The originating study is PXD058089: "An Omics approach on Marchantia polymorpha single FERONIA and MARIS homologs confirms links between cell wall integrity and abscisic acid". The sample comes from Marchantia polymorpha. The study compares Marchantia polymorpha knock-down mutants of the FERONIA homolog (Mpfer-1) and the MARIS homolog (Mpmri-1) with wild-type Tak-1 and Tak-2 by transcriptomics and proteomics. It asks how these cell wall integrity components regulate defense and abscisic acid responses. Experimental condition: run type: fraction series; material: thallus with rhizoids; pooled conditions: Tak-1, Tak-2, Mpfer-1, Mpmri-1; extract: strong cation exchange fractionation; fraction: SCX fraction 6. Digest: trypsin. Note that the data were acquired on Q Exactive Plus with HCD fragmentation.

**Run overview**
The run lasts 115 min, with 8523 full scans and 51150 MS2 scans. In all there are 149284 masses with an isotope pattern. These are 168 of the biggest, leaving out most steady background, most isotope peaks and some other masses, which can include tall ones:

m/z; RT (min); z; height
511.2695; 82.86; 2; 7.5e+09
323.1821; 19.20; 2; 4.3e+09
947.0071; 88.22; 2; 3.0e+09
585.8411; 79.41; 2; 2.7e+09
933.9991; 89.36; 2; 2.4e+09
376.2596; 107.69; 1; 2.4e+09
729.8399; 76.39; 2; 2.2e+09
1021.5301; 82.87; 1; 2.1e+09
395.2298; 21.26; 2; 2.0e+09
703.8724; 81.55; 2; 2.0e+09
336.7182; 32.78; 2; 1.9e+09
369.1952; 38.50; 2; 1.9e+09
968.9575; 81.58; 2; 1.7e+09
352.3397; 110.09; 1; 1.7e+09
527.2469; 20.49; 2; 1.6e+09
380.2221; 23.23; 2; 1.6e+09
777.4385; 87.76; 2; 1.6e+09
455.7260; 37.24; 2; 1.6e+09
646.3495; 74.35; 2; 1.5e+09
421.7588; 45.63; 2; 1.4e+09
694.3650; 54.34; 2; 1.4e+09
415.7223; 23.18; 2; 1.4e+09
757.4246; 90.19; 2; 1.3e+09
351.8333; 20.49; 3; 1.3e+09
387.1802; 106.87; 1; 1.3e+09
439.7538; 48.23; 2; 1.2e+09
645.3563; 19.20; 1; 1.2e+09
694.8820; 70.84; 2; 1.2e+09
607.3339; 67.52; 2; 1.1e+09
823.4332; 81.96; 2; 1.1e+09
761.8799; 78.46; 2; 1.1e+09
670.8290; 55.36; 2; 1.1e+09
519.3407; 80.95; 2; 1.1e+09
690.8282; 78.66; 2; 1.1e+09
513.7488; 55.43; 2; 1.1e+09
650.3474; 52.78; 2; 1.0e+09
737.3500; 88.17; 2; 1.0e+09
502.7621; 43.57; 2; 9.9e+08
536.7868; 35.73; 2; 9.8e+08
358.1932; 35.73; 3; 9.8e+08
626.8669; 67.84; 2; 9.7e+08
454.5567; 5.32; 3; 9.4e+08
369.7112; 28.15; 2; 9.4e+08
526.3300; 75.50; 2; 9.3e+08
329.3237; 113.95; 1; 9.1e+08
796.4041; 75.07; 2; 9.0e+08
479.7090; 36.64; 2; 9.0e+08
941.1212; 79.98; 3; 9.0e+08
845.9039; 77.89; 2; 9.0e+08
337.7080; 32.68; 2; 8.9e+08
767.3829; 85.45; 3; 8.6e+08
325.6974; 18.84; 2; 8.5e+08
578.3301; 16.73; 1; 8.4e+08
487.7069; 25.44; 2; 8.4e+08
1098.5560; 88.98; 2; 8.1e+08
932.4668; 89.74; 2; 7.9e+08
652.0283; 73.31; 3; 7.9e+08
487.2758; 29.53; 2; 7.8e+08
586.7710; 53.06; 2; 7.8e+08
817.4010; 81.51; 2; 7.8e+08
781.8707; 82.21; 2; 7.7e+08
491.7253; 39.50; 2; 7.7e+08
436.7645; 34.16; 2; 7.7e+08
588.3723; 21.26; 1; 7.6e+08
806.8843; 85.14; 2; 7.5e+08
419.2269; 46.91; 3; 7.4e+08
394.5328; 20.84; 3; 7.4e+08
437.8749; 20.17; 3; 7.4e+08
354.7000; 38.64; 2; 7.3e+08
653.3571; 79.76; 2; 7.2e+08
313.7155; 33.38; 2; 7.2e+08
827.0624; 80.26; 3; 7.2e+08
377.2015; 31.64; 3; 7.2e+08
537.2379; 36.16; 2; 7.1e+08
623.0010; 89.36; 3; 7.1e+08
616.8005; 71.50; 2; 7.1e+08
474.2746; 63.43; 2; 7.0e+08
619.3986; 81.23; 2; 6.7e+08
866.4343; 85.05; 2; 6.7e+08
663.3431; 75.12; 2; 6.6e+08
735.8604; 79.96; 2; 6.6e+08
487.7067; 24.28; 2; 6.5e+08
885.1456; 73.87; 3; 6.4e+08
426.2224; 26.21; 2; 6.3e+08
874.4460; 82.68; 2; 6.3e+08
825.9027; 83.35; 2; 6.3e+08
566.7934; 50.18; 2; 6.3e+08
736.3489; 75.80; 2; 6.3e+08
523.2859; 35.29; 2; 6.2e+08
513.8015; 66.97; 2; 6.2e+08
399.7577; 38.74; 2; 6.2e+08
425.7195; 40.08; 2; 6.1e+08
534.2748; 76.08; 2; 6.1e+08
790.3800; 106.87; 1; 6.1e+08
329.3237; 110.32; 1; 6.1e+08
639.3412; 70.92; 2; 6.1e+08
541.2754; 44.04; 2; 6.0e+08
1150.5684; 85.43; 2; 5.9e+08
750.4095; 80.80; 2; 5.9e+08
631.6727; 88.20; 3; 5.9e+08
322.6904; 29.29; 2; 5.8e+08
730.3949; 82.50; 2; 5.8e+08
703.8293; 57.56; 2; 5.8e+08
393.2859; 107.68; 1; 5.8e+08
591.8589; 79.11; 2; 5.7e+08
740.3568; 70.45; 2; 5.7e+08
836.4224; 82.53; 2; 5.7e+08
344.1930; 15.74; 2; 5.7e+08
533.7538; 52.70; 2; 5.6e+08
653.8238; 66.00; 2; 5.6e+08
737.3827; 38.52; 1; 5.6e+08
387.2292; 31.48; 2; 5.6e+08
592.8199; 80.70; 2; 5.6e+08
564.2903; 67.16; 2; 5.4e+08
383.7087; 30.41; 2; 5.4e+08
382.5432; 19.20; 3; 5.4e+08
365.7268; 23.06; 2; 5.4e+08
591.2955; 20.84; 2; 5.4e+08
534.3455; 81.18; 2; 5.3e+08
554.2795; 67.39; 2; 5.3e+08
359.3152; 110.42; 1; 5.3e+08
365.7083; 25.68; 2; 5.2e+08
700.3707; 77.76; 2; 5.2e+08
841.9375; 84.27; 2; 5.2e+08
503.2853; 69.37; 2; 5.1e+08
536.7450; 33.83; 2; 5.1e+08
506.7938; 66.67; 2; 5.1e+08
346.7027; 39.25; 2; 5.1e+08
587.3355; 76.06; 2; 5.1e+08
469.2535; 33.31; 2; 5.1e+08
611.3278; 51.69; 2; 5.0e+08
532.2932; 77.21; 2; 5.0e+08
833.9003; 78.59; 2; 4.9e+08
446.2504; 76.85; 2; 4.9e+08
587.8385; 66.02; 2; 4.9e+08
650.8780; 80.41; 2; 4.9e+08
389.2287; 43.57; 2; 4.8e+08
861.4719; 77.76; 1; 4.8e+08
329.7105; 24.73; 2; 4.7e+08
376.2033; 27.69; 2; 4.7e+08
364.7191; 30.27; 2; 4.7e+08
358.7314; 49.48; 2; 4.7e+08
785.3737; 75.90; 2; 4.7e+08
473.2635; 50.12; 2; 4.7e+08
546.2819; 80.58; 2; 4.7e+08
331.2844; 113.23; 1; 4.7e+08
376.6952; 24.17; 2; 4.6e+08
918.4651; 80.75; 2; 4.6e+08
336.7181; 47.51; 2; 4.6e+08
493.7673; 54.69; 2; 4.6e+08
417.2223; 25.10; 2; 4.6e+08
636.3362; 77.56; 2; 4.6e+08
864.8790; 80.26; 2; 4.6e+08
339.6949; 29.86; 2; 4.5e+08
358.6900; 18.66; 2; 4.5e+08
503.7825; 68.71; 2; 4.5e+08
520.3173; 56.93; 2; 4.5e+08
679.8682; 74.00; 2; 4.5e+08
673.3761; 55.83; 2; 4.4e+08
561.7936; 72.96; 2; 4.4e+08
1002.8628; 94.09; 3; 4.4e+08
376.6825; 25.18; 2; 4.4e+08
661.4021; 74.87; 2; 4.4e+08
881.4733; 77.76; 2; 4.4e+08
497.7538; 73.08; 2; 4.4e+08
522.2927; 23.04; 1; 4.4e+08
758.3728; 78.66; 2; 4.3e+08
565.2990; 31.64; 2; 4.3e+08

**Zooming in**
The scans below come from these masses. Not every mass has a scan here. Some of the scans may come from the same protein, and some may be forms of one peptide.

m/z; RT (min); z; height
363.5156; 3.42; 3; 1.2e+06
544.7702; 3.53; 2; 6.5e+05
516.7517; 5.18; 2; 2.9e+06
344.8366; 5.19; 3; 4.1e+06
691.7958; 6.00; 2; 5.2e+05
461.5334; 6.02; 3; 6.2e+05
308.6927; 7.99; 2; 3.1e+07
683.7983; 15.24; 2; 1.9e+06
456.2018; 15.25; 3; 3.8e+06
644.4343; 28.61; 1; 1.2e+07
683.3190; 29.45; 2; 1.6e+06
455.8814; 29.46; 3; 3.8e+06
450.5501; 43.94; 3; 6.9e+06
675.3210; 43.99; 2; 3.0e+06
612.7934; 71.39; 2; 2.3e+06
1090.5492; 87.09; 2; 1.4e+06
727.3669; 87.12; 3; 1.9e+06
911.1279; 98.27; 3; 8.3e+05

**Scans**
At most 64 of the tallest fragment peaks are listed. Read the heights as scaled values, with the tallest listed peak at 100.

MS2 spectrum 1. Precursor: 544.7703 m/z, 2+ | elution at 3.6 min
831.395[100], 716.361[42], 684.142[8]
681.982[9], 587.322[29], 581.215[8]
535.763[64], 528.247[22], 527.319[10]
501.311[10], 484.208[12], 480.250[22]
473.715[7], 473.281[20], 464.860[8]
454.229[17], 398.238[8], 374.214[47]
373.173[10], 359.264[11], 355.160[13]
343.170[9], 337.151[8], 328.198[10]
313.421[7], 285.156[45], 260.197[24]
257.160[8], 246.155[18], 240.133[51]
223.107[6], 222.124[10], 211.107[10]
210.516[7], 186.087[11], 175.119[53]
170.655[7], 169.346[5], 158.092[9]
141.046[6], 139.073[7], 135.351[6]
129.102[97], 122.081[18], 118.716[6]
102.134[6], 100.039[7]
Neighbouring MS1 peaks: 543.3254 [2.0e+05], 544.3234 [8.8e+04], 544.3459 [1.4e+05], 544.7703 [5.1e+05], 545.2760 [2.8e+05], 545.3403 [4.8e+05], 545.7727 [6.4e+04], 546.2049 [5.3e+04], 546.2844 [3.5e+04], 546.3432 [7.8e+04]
Fragment annotation: 175.119 is y1 | 246.155 is y2 | 374.214 is y3 | 473.281 is y4 | 587.322 is y5 | 716.361 is y6 | 831.395 is y7 | 480.250 is y8(2+) | 373.173 is b3 | 158.092 is y1-17 | 240.133 is b2-18 | 355.160 is b3-18 | 484.208 is b4-18 | 535.763 is p-18(2+)
Possible peptides:
1. EKDENVQAR (prob. 0.99)

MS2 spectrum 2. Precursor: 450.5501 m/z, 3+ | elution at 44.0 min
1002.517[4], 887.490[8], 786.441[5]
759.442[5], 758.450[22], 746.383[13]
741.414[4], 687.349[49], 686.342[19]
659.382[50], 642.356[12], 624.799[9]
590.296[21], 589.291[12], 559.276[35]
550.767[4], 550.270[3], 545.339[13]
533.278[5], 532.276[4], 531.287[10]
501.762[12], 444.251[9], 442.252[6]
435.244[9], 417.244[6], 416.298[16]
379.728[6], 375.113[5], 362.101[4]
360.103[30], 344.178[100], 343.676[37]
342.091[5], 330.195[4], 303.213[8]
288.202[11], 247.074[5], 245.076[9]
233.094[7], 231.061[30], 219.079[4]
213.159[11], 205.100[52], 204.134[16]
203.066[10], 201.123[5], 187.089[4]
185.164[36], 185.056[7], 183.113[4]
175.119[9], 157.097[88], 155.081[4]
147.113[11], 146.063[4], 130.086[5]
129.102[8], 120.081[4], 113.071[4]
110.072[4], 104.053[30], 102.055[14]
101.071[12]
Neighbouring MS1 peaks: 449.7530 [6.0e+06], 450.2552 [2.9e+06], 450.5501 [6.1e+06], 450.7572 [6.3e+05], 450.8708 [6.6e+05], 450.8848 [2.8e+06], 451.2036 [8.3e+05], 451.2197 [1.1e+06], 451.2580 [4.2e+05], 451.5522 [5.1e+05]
Fragment annotation: 147.113 is y1 | 303.213 is y2 | 416.298 is y3 | 545.339 is y4 | 659.382 is y5 | 330.195 is y5(2+) | 758.450 is y6 | 379.728 is y6(2+) | 887.490 is y7 | 444.251 is y7(2+) | 1002.517 is y8 | 501.762 is y8(2+) | 559.276 is y9(2+) | 624.799 is y10(2+) | 233.094 is b2 | 129.102 is y1-18 | 130.086 is y1-17 | 642.356 is y5-17 | 741.414 is y6-17 | 435.244 is y7-18(2+) | 550.270 is y9-18(2+) | 550.767 is y9-17(2+) | 205.100 is a2 | 342.091 is int(DDE-18) | 360.103 is int(DDE) | 362.101 is int(MDD) | 102.055 is imm. E | 104.053 is imm. M
Possible peptides:
1. TMDDEVNELRK (prob. 0.99)

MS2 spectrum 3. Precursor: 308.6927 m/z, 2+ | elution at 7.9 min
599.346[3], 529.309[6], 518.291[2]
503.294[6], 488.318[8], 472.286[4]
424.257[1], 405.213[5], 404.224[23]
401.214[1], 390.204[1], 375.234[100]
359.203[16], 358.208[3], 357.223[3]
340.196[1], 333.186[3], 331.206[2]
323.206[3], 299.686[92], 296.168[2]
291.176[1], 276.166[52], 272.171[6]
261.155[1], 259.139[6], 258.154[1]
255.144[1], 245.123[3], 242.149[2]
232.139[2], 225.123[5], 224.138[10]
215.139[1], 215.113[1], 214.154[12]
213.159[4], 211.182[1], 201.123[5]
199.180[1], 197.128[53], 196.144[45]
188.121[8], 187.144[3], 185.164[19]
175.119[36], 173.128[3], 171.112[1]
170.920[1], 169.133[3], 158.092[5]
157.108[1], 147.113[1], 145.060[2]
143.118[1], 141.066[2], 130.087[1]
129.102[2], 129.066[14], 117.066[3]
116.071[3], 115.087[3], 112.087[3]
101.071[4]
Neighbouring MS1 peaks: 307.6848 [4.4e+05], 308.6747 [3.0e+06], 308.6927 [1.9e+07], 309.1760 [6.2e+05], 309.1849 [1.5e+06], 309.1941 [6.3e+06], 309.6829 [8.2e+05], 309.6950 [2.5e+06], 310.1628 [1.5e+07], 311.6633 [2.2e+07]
Fragment annotation: no ion series assigned
Possible peptides: no confident match

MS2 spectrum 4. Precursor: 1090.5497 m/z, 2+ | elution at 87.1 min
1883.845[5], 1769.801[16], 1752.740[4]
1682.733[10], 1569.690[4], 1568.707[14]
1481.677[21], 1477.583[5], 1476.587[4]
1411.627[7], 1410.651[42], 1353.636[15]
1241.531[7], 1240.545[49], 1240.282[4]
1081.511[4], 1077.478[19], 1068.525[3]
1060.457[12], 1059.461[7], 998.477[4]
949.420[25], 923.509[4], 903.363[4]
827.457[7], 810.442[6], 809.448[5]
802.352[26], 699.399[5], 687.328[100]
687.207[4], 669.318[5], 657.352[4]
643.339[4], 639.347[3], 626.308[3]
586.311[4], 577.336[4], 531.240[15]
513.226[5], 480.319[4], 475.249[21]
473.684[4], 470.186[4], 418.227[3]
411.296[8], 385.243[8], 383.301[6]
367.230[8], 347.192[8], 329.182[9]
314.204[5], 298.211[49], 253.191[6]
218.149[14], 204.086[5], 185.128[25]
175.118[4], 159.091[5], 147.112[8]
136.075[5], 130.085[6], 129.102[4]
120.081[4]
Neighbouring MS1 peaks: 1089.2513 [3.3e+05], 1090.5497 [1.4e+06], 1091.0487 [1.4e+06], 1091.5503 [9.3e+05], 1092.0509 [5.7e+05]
Fragment annotation: 147.112 is y1 | 218.149 is y2 | 347.192 is y3 | 418.227 is y4 | 475.249 is y5 | 687.328 is y7 | 802.352 is y8 | 949.420 is y9 | 1077.478 is y10 | 1240.545 is y11 | 1353.636 is y12 | 1410.651 is y13 | 1481.677 is y14 | 1568.707 is y15 | 1769.801 is y17 | 998.477 is y19(2+) | 185.128 is b2 | 298.211 is b3 | 411.296 is b4 | 699.399 is b7 | 827.457 is b9 | 129.102 is y1-18 | 130.085 is y1-17 | 329.182 is y3-18 | 669.318 is y7-18 | 1059.461 is y10-18 | 1060.457 is y10-17 | 1752.740 is y17-17 | 480.319 is b5-18 | 809.448 is b9-18 | 810.442 is b9-17 | 923.509 is b10-17 | 383.301 is a4 | 314.204 is int(LLS) | 385.243 is int(ALLS) | 470.186 is int(PDGAE) | 120.081 is imm. F | 136.075 is imm. Y
Possible peptides:
1. LALLSNSAGLYQFDPDGAEAK (prob. 0.99)

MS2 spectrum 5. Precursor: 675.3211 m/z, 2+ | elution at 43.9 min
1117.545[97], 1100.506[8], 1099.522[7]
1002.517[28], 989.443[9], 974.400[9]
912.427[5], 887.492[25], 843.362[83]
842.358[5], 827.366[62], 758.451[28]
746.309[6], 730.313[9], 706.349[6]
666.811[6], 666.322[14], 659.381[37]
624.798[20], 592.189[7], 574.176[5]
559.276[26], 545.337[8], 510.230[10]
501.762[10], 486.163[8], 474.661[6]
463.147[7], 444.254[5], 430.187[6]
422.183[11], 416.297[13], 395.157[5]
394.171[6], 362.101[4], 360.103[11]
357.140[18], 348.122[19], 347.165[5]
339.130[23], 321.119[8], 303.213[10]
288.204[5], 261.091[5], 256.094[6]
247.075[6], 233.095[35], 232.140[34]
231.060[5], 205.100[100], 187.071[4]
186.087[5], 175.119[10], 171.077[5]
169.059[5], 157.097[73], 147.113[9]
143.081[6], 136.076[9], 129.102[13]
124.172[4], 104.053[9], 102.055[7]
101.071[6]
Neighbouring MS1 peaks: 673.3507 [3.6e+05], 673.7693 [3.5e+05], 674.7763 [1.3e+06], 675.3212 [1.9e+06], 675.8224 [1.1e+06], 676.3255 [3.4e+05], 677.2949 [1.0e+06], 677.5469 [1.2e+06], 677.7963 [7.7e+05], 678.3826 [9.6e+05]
The same neutral mass as scan 2, in a different charge state and at about the same time. Recurring here: scan 2's y5, y6, y7, y7(2+), y8, y8(2+), y9(2+) and y10(2+).
Fragment annotation: 147.113 is y1 | 303.213 is y2 | 416.297 is y3 | 545.337 is y4 | 659.381 is y5 | 758.451 is y6 | 887.492 is y7 | 444.254 is y7(2+) | 1002.517 is y8 | 501.762 is y8(2+) | 1117.545 is y9 | 559.276 is y9(2+) | 624.798 is y10(2+) | 233.095 is b2 | 348.122 is b3 | 463.147 is b4 | 592.189 is b5 | 129.102 is y1-18 | 574.176 is b5-18 | 205.100 is a2 | 666.811 is p-17(2+) | 231.060 is int(DD) | 247.075 is int(MD) | 360.103 is int(DDE) | 362.101 is int(MDD) | 102.055 is imm. E | 104.053 is imm. M
Possible peptides:
1. TMDDEVNELRK (prob. 0.99)

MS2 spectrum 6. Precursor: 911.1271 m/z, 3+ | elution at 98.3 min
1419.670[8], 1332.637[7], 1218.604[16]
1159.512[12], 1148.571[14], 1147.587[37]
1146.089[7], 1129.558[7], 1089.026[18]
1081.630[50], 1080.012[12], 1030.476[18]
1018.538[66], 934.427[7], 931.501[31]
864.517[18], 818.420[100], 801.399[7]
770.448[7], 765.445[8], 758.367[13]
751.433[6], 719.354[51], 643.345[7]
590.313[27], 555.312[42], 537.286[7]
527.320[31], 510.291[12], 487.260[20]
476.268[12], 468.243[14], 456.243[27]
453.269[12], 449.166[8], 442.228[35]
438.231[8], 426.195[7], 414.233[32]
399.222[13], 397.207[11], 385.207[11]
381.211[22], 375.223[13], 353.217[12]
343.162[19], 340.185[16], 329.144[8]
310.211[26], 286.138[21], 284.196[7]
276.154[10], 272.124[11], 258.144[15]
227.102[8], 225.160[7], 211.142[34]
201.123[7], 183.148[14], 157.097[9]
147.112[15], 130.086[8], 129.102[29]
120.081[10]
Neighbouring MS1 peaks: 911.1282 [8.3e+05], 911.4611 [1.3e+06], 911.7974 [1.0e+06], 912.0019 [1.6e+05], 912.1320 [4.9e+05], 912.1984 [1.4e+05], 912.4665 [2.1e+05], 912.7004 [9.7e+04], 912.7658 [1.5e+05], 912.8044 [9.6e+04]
Fragment annotation: 147.112 is y1 | 276.154 is y2 | 375.223 is y3 | 476.268 is y4 | 590.313 is y5 | 719.354 is y6 | 818.420 is y7 | 931.501 is y8 | 1018.538 is y9 | 1147.587 is y10 | 1218.604 is y11 | 934.427 is y17(2+) | 1089.026 is y20(2+) | 157.097 is b2 | 272.124 is b3 | 329.144 is b4 | 442.228 is b5 | 555.312 is b6 | 765.445 is b8 | 864.517 is b9 | 130.086 is y1-17 | 258.144 is y2-18 | 801.399 is y7-17 | 1129.558 is y10-18 | 1080.012 is y20-18(2+) | 129.102 is a2 | 414.233 is a5 | 527.320 is a6 | 183.148 is int(LP-28) | 201.123 is int(SI) | 211.142 is int(LP) | 284.196 is int(GLL) | 286.138 is int(DGL) | 310.211 is int(PLV) | 343.162 is int(VEN) | 385.207 is int(VDGL) | 399.222 is int(DGLL) | 449.166 is int(FGED) | 456.243 is int(IVEN) | 643.345 is int(PLVFGE) | 120.081 is imm. F
Possible peptides:
1. GVDGLLPLVFGEDSNAESIVENTVEK (prob. 0.99)

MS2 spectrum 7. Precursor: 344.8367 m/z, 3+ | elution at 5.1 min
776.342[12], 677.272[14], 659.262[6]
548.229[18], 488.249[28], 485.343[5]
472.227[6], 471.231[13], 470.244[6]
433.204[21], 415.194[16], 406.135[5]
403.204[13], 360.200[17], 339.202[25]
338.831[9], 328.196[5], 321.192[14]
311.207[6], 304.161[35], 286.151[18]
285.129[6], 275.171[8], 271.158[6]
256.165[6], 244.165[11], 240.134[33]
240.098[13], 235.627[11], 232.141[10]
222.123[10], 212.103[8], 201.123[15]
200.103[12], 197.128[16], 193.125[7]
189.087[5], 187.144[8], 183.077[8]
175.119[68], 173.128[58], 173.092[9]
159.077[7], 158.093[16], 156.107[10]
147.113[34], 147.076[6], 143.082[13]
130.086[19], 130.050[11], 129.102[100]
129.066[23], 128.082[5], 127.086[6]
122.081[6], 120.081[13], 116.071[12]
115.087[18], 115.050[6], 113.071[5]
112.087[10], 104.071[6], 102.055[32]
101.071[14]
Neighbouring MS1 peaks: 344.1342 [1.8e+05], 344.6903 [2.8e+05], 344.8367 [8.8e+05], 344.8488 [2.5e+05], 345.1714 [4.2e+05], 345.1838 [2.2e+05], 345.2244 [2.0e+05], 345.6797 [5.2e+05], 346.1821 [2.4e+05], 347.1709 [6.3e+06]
Fragment annotation: 175.119 is y1 | 304.161 is y2 | 433.204 is y3 | 548.229 is y4 | 677.272 is y5 | 776.342 is y6 | 158.093 is y1-17 | 286.151 is y2-18 | 415.194 is y3-18 | 659.262 is y5-18 | 240.134 is b2-17 | 120.081 is b2-18(2+) | 339.202 is b3-17 | 101.071 is a1 | 338.831 is p-18(3+) | 102.055 is imm. E | 112.087 is imm. R-17
Possible peptides:
1. QKVEDEER (prob. 0.99)

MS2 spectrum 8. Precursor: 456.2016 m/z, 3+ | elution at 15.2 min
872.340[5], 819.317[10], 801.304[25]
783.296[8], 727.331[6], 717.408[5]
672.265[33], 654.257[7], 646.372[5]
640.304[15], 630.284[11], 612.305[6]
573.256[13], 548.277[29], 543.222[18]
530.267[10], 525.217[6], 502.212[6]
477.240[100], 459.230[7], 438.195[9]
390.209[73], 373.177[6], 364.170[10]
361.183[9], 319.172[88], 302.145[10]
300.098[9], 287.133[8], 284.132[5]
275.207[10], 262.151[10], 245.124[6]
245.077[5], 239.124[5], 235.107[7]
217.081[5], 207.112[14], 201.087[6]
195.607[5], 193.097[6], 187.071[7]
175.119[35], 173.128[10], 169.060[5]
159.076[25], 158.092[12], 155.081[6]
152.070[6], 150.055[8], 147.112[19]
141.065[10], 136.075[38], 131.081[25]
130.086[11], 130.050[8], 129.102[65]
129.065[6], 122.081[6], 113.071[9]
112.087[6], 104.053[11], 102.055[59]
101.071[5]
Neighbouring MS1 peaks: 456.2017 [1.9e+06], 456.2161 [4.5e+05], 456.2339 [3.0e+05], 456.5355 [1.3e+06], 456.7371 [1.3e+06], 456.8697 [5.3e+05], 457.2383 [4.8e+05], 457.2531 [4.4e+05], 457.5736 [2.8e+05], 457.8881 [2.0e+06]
Fragment annotation: 175.119 is y1 | 262.151 is y2 | 319.172 is y3 | 390.209 is y4 | 195.607 is y4(2+) | 477.240 is y5 | 239.124 is y5(2+) | 548.277 is y6 | 187.071 is b2 | 819.317 is b7 | 158.092 is y1-17 | 245.124 is y2-17 | 302.145 is y3-17 | 459.230 is y5-18 | 530.267 is y6-18 | 169.060 is b2-18 | 300.098 is b3-18 | 543.222 is b5-18 | 672.265 is b6-18 | 801.304 is b7-18 | 872.340 is b8-18 | 102.055 is a1 | 159.076 is a2 | 101.071 is int(AG-28) | 129.065 is int(AG) | 201.087 is int(EA) | 217.081 is int(DE-28) | 245.077 is int(DE) | 287.133 is int(ASAG) | 502.212 is int(KDEE) | 104.053 is imm. M | 112.087 is imm. R-17
Possible peptides:
1. EGMKDEEASAGSR (prob. 0.99)

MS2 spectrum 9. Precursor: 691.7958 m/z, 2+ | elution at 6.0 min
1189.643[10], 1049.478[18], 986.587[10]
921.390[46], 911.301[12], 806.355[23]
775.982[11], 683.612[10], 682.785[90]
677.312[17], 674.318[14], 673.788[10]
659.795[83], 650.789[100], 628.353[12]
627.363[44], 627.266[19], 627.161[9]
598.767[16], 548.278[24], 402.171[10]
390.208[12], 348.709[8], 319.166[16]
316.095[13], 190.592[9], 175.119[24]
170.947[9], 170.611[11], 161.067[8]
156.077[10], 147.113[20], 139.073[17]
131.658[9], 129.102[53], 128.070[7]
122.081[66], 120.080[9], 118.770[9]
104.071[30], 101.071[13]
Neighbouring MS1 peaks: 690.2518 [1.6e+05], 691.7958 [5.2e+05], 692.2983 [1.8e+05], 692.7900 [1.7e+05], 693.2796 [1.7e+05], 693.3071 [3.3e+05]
Relative to scan 8, the neutral mass is about 15.99 Da heavier. Recurring here: that scan's y1, y3, y4 and y6.
Fragment annotation: 175.119 is y1 | 319.166 is y3 | 390.208 is y4 | 548.278 is y6 | 677.312 is y7 | 806.355 is y8 | 921.390 is y9 | 1049.478 is y10 | 598.767 is y11(2+) | 627.266 is y12(2+) | 316.095 is b3-18 | 659.795 is p-64(2+) | 682.785 is p-18(2+)
Possible peptides:
1. EGM(+15.99)KDEEASAGSR (prob. 0.99)

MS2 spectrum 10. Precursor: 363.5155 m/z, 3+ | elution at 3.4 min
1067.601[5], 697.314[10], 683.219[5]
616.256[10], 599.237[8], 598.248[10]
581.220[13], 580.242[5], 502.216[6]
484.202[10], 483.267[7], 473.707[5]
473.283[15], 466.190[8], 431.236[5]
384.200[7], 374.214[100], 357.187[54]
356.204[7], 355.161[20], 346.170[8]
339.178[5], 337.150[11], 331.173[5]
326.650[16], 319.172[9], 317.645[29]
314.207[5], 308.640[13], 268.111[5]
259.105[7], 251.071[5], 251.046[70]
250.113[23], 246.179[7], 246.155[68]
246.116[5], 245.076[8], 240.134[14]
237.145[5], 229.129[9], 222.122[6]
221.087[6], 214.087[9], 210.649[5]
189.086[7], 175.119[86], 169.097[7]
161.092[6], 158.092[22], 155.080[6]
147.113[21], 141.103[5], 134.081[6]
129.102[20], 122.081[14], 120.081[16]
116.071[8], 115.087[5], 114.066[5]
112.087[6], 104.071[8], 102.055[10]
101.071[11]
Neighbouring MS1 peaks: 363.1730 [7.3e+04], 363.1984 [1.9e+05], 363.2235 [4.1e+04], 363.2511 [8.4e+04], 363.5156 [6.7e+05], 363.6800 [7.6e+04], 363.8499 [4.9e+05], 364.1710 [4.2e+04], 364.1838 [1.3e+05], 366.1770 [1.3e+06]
Same neutral mass as scan 1, at another charge and at about the same time. Shared peaks include scan 1's y1, y2, y3 and y4.
Fragment annotation: 175.119 is y1 | 246.155 is y2 | 374.214 is y3 | 473.283 is y4 | 237.145 is y4(2+) | 502.216 is b4 | 616.256 is b5 | 158.092 is y1-17 | 229.129 is y2-17 | 356.204 is y3-18 | 357.187 is y3-17 | 240.134 is b2-18 | 355.161 is b3-18 | 484.202 is b4-18 | 598.248 is b5-18 | 697.314 is b6-18 | 102.055 is a1 | 245.076 is int(DE) | 101.071 is imm. Q | 112.087 is imm. R-17
Possible peptides:
1. EKDENVQAR (prob. 0.99)

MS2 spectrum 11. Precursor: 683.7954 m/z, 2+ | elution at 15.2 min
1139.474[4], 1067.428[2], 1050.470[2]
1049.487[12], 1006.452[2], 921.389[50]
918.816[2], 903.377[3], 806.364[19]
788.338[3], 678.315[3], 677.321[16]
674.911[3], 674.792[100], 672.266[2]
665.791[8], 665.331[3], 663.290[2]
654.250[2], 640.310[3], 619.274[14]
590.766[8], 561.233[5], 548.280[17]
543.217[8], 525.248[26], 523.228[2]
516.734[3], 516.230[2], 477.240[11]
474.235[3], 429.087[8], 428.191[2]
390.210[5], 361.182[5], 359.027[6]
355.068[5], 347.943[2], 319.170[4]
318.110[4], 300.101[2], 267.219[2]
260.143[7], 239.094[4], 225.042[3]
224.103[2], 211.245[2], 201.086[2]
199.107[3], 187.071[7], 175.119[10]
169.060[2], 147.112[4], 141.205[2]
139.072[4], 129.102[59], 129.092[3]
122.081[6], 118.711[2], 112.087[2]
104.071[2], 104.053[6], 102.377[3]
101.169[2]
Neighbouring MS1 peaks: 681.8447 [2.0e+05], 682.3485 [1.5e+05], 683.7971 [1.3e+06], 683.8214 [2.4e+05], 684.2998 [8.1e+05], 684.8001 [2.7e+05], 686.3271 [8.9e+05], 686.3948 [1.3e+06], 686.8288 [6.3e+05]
The same neutral mass as scan 8, at another charge and at about the same time. Shared peaks include scan 8's b2, y1, y3, y4, y5 and y6.
Fragment annotation: 175.119 is y1 | 319.170 is y3 | 390.210 is y4 | 477.240 is y5 | 548.280 is y6 | 677.321 is y7 | 806.364 is y8 | 921.389 is y9 | 1049.487 is y10 | 525.248 is y10(2+) | 590.766 is y11(2+) | 619.274 is y12(2+) | 187.071 is b2 | 318.110 is b3 | 561.233 is b5 | 903.377 is y9-18 | 516.734 is y10-17(2+) | 169.060 is b2-18 | 300.101 is b3-18 | 428.191 is b4-18 | 543.217 is b5-18 | 672.266 is b6-18 | 674.792 is p-18(2+) | 201.086 is int(EA) | 260.143 is int(MK) | 104.053 is imm. M | 112.087 is imm. R-17
Possible peptides:
1. EGMKDEEASAGSR (prob. 0.90)

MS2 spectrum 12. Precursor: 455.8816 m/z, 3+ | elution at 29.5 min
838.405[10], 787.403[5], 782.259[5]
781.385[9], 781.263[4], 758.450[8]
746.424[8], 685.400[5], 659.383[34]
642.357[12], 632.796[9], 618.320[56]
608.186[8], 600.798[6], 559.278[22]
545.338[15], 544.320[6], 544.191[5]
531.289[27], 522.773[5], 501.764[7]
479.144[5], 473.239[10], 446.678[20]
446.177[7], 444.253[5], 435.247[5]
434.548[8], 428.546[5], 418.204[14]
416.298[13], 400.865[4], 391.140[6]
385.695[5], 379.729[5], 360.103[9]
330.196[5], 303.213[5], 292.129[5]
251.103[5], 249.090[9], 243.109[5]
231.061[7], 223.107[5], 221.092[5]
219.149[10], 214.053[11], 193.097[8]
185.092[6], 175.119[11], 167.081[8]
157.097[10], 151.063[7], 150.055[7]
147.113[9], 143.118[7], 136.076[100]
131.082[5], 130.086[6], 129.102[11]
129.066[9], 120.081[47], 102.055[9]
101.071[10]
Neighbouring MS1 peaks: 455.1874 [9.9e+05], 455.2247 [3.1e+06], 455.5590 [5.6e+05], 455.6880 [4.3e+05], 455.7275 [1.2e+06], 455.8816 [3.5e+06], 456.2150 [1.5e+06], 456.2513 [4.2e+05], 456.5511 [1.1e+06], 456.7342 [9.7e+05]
Compared with scan 2, the neutral mass is about 15.99 Da heavier. Recurring here: that scan's y4, y5, y5(2+), y6, y6(2+), y7(2+), y8(2+) and y9(2+). Shifted by that mass, divided by the ion's charge: that scan's b2 to 249.090, y10(2+) to 632.796.
Fragment annotation: 147.113 is y1 | 303.213 is y2 | 416.298 is y3 | 545.338 is y4 | 659.383 is y5 | 330.196 is y5(2+) | 758.450 is y6 | 379.729 is y6(2+) | 444.253 is y7(2+) | 501.764 is y8(2+) | 559.278 is y9(2+) | 632.796 is y10(2+) | 249.090 is b2 | 479.144 is b4 | 608.186 is b5 | 129.102 is y1-18 | 130.086 is y1-17 | 642.357 is y5-17 | 435.247 is y7-18(2+) | 600.798 is y10-64(2+) | 185.092 is b2-64 | 544.191 is b5-64 | 434.548 is p-64(3+) | 360.103 is int(DDE) | 102.055 is imm. E
Possible peptides:
1. TM(+15.99)DDEVNELRK (prob. 0.99)
Likely also present: AGYSLNER (2+), giving 129.066 is b2 | 175.119 is y1 | 292.129 is b3 | 418.204 is y3 | 531.289 is y4 | 618.320 is y5 | 781.385 is y6 | 838.405 is y7

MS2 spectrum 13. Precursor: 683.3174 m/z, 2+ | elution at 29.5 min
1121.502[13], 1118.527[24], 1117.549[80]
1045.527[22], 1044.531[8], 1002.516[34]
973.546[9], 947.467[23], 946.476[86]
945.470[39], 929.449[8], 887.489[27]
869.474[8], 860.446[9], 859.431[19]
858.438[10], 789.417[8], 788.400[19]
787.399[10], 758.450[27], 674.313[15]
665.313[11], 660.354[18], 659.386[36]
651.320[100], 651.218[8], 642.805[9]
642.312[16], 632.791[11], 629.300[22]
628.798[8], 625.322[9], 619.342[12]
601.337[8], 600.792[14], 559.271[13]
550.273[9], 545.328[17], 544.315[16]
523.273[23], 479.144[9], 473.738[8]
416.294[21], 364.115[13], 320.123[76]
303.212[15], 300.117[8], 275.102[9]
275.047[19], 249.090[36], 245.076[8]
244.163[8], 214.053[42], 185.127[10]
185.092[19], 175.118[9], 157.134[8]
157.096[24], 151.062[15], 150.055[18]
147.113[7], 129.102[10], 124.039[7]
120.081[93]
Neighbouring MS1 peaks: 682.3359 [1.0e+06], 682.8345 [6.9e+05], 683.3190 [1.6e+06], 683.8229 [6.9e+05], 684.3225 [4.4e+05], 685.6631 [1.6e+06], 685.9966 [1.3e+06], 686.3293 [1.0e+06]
Same neutral mass as scan 12, in a different charge state and at about the same time. The peaks in common include that scan's y1, y2, y3, y4, y5, y6, y9(2+) and y10(2+).
Fragment annotation: 147.113 is y1 | 303.212 is y2 | 416.294 is y3 | 545.328 is y4 | 659.386 is y5 | 758.450 is y6 | 887.489 is y7 | 1002.516 is y8 | 1117.549 is y9 | 559.271 is y9(2+) | 632.791 is y10(2+) | 249.090 is b2 | 364.115 is b3 | 479.144 is b4 | 129.102 is y1-18 | 869.474 is y7-18 | 550.273 is y9-18(2+) | 600.792 is y10-64(2+) | 185.092 is b2-64 | 300.117 is b3-64 | 651.320 is p-64(2+) | 674.313 is p-18(2+)
Possible peptides:
1. TM(+15.99)DDEVNELRK (prob. 0.99)
Likely also present: DGFVSAQDSGRPK (2+), giving 244.163 is y2 | 320.123 is b3 | 544.315 is y5 | 787.399 is y7 | 858.438 is y8 | 945.470 is y9 | 1044.531 is y10

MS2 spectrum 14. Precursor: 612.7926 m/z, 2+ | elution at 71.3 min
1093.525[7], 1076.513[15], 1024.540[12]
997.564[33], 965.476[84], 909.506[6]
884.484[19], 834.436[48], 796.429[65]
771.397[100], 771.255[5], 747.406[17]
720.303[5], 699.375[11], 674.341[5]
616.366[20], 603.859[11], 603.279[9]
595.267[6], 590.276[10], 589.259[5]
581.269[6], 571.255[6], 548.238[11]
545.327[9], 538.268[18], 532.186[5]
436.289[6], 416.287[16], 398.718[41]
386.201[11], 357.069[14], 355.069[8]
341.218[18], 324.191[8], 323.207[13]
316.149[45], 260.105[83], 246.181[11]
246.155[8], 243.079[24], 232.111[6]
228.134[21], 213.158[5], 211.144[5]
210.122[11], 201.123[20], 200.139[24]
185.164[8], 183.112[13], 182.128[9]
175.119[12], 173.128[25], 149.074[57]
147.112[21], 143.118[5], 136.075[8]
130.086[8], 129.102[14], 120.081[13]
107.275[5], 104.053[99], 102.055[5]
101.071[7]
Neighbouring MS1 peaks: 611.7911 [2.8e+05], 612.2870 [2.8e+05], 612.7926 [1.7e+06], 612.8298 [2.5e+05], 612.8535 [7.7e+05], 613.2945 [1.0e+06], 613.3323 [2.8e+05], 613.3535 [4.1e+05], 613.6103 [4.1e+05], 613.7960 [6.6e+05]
Fragment annotation: 147.112 is y1 | 246.181 is y2 | 416.287 is y4 | 545.327 is y5 | 616.366 is y6 | 747.406 is y7 | 834.436 is y8 | 965.476 is y9 | 260.105 is b2 | 129.102 is y1-18 | 130.086 is y1-17 | 1076.513 is y10-17 | 538.268 is y10-18(2+) | 243.079 is b2-17 | 232.111 is a2 | 101.071 is imm. Q | 102.055 is imm. E | 104.053 is imm. M
Possible peptides:
1. MQMSMAEGLVK (prob. 0.99)
Likely also present: QVIIPGELEAR (2+), giving 175.119 is y1 | 228.134 is b2 | 246.155 is y2 | 341.218 is b3 | 674.341 is y6 | 771.397 is y7 | 884.484 is y8 | 997.564 is y9

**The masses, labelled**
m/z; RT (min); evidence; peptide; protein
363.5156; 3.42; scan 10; EKDENVQAR; Letm1 RBD domain-containing protein (A0A176VCH6)
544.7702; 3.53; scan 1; EKDENVQAR; Letm1 RBD domain-containing protein (A0A176VCH6)
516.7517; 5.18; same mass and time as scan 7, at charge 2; QKVEDEER; Letm1 RBD domain-containing protein (A0A176VCH6)
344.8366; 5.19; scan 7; QKVEDEER; Letm1 RBD domain-containing protein (A0A176VCH6)
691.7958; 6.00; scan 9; EGM(+15.99)KDEEASAGSR; Letm1 RBD domain-containing protein (A0A176VCH6)
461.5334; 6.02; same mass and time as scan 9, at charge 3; EGM(+15.99)KDEEASAGSR; Letm1 RBD domain-containing protein (A0A176VCH6)
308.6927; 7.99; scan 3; unknown; -
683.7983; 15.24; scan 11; EGMKDEEASAGSR; Letm1 RBD domain-containing protein (A0A176VCH6)
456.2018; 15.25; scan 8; EGMKDEEASAGSR; Letm1 RBD domain-containing protein (A0A176VCH6)
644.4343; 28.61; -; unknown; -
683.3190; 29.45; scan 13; TM(+15.99)DDEVNELRK; Letm1 RBD domain-containing protein (A0A176VCH6)
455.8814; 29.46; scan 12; TM(+15.99)DDEVNELRK; Letm1 RBD domain-containing protein (A0A176VCH6)
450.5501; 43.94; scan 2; TMDDEVNELRK; Letm1 RBD domain-containing protein (A0A176VCH6)
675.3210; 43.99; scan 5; TMDDEVNELRK; Letm1 RBD domain-containing protein (A0A176VCH6)
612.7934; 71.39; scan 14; MQMSMAEGLVK; Letm1 RBD domain-containing protein (A0A176VCH6)
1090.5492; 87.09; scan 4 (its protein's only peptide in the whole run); LALLSNSAGLYQFDPDGAEAK; Uncharacterized protein (A0A176WE33) (rests on one peptide)
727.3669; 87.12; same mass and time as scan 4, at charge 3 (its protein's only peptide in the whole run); LALLSNSAGLYQFDPDGAEAK; Uncharacterized protein (A0A176WE33) (rests on one peptide)
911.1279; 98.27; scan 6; GVDGLLPLVFGEDSNAESIVENTVEK; Letm1 RBD domain-containing protein (A0A176VCH6)

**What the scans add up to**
- Scans 1, 2, 5, 6, 7, 8, 9, 10, 11, 12, 13 and 14: 6 peptides of Letm1 RBD domain-containing protein (AXG93_1923s1750, A0A176VCH6). These scans cover residues 299-324, 351-367, 500-510, 607-617 and 798-810 of its 877 residues.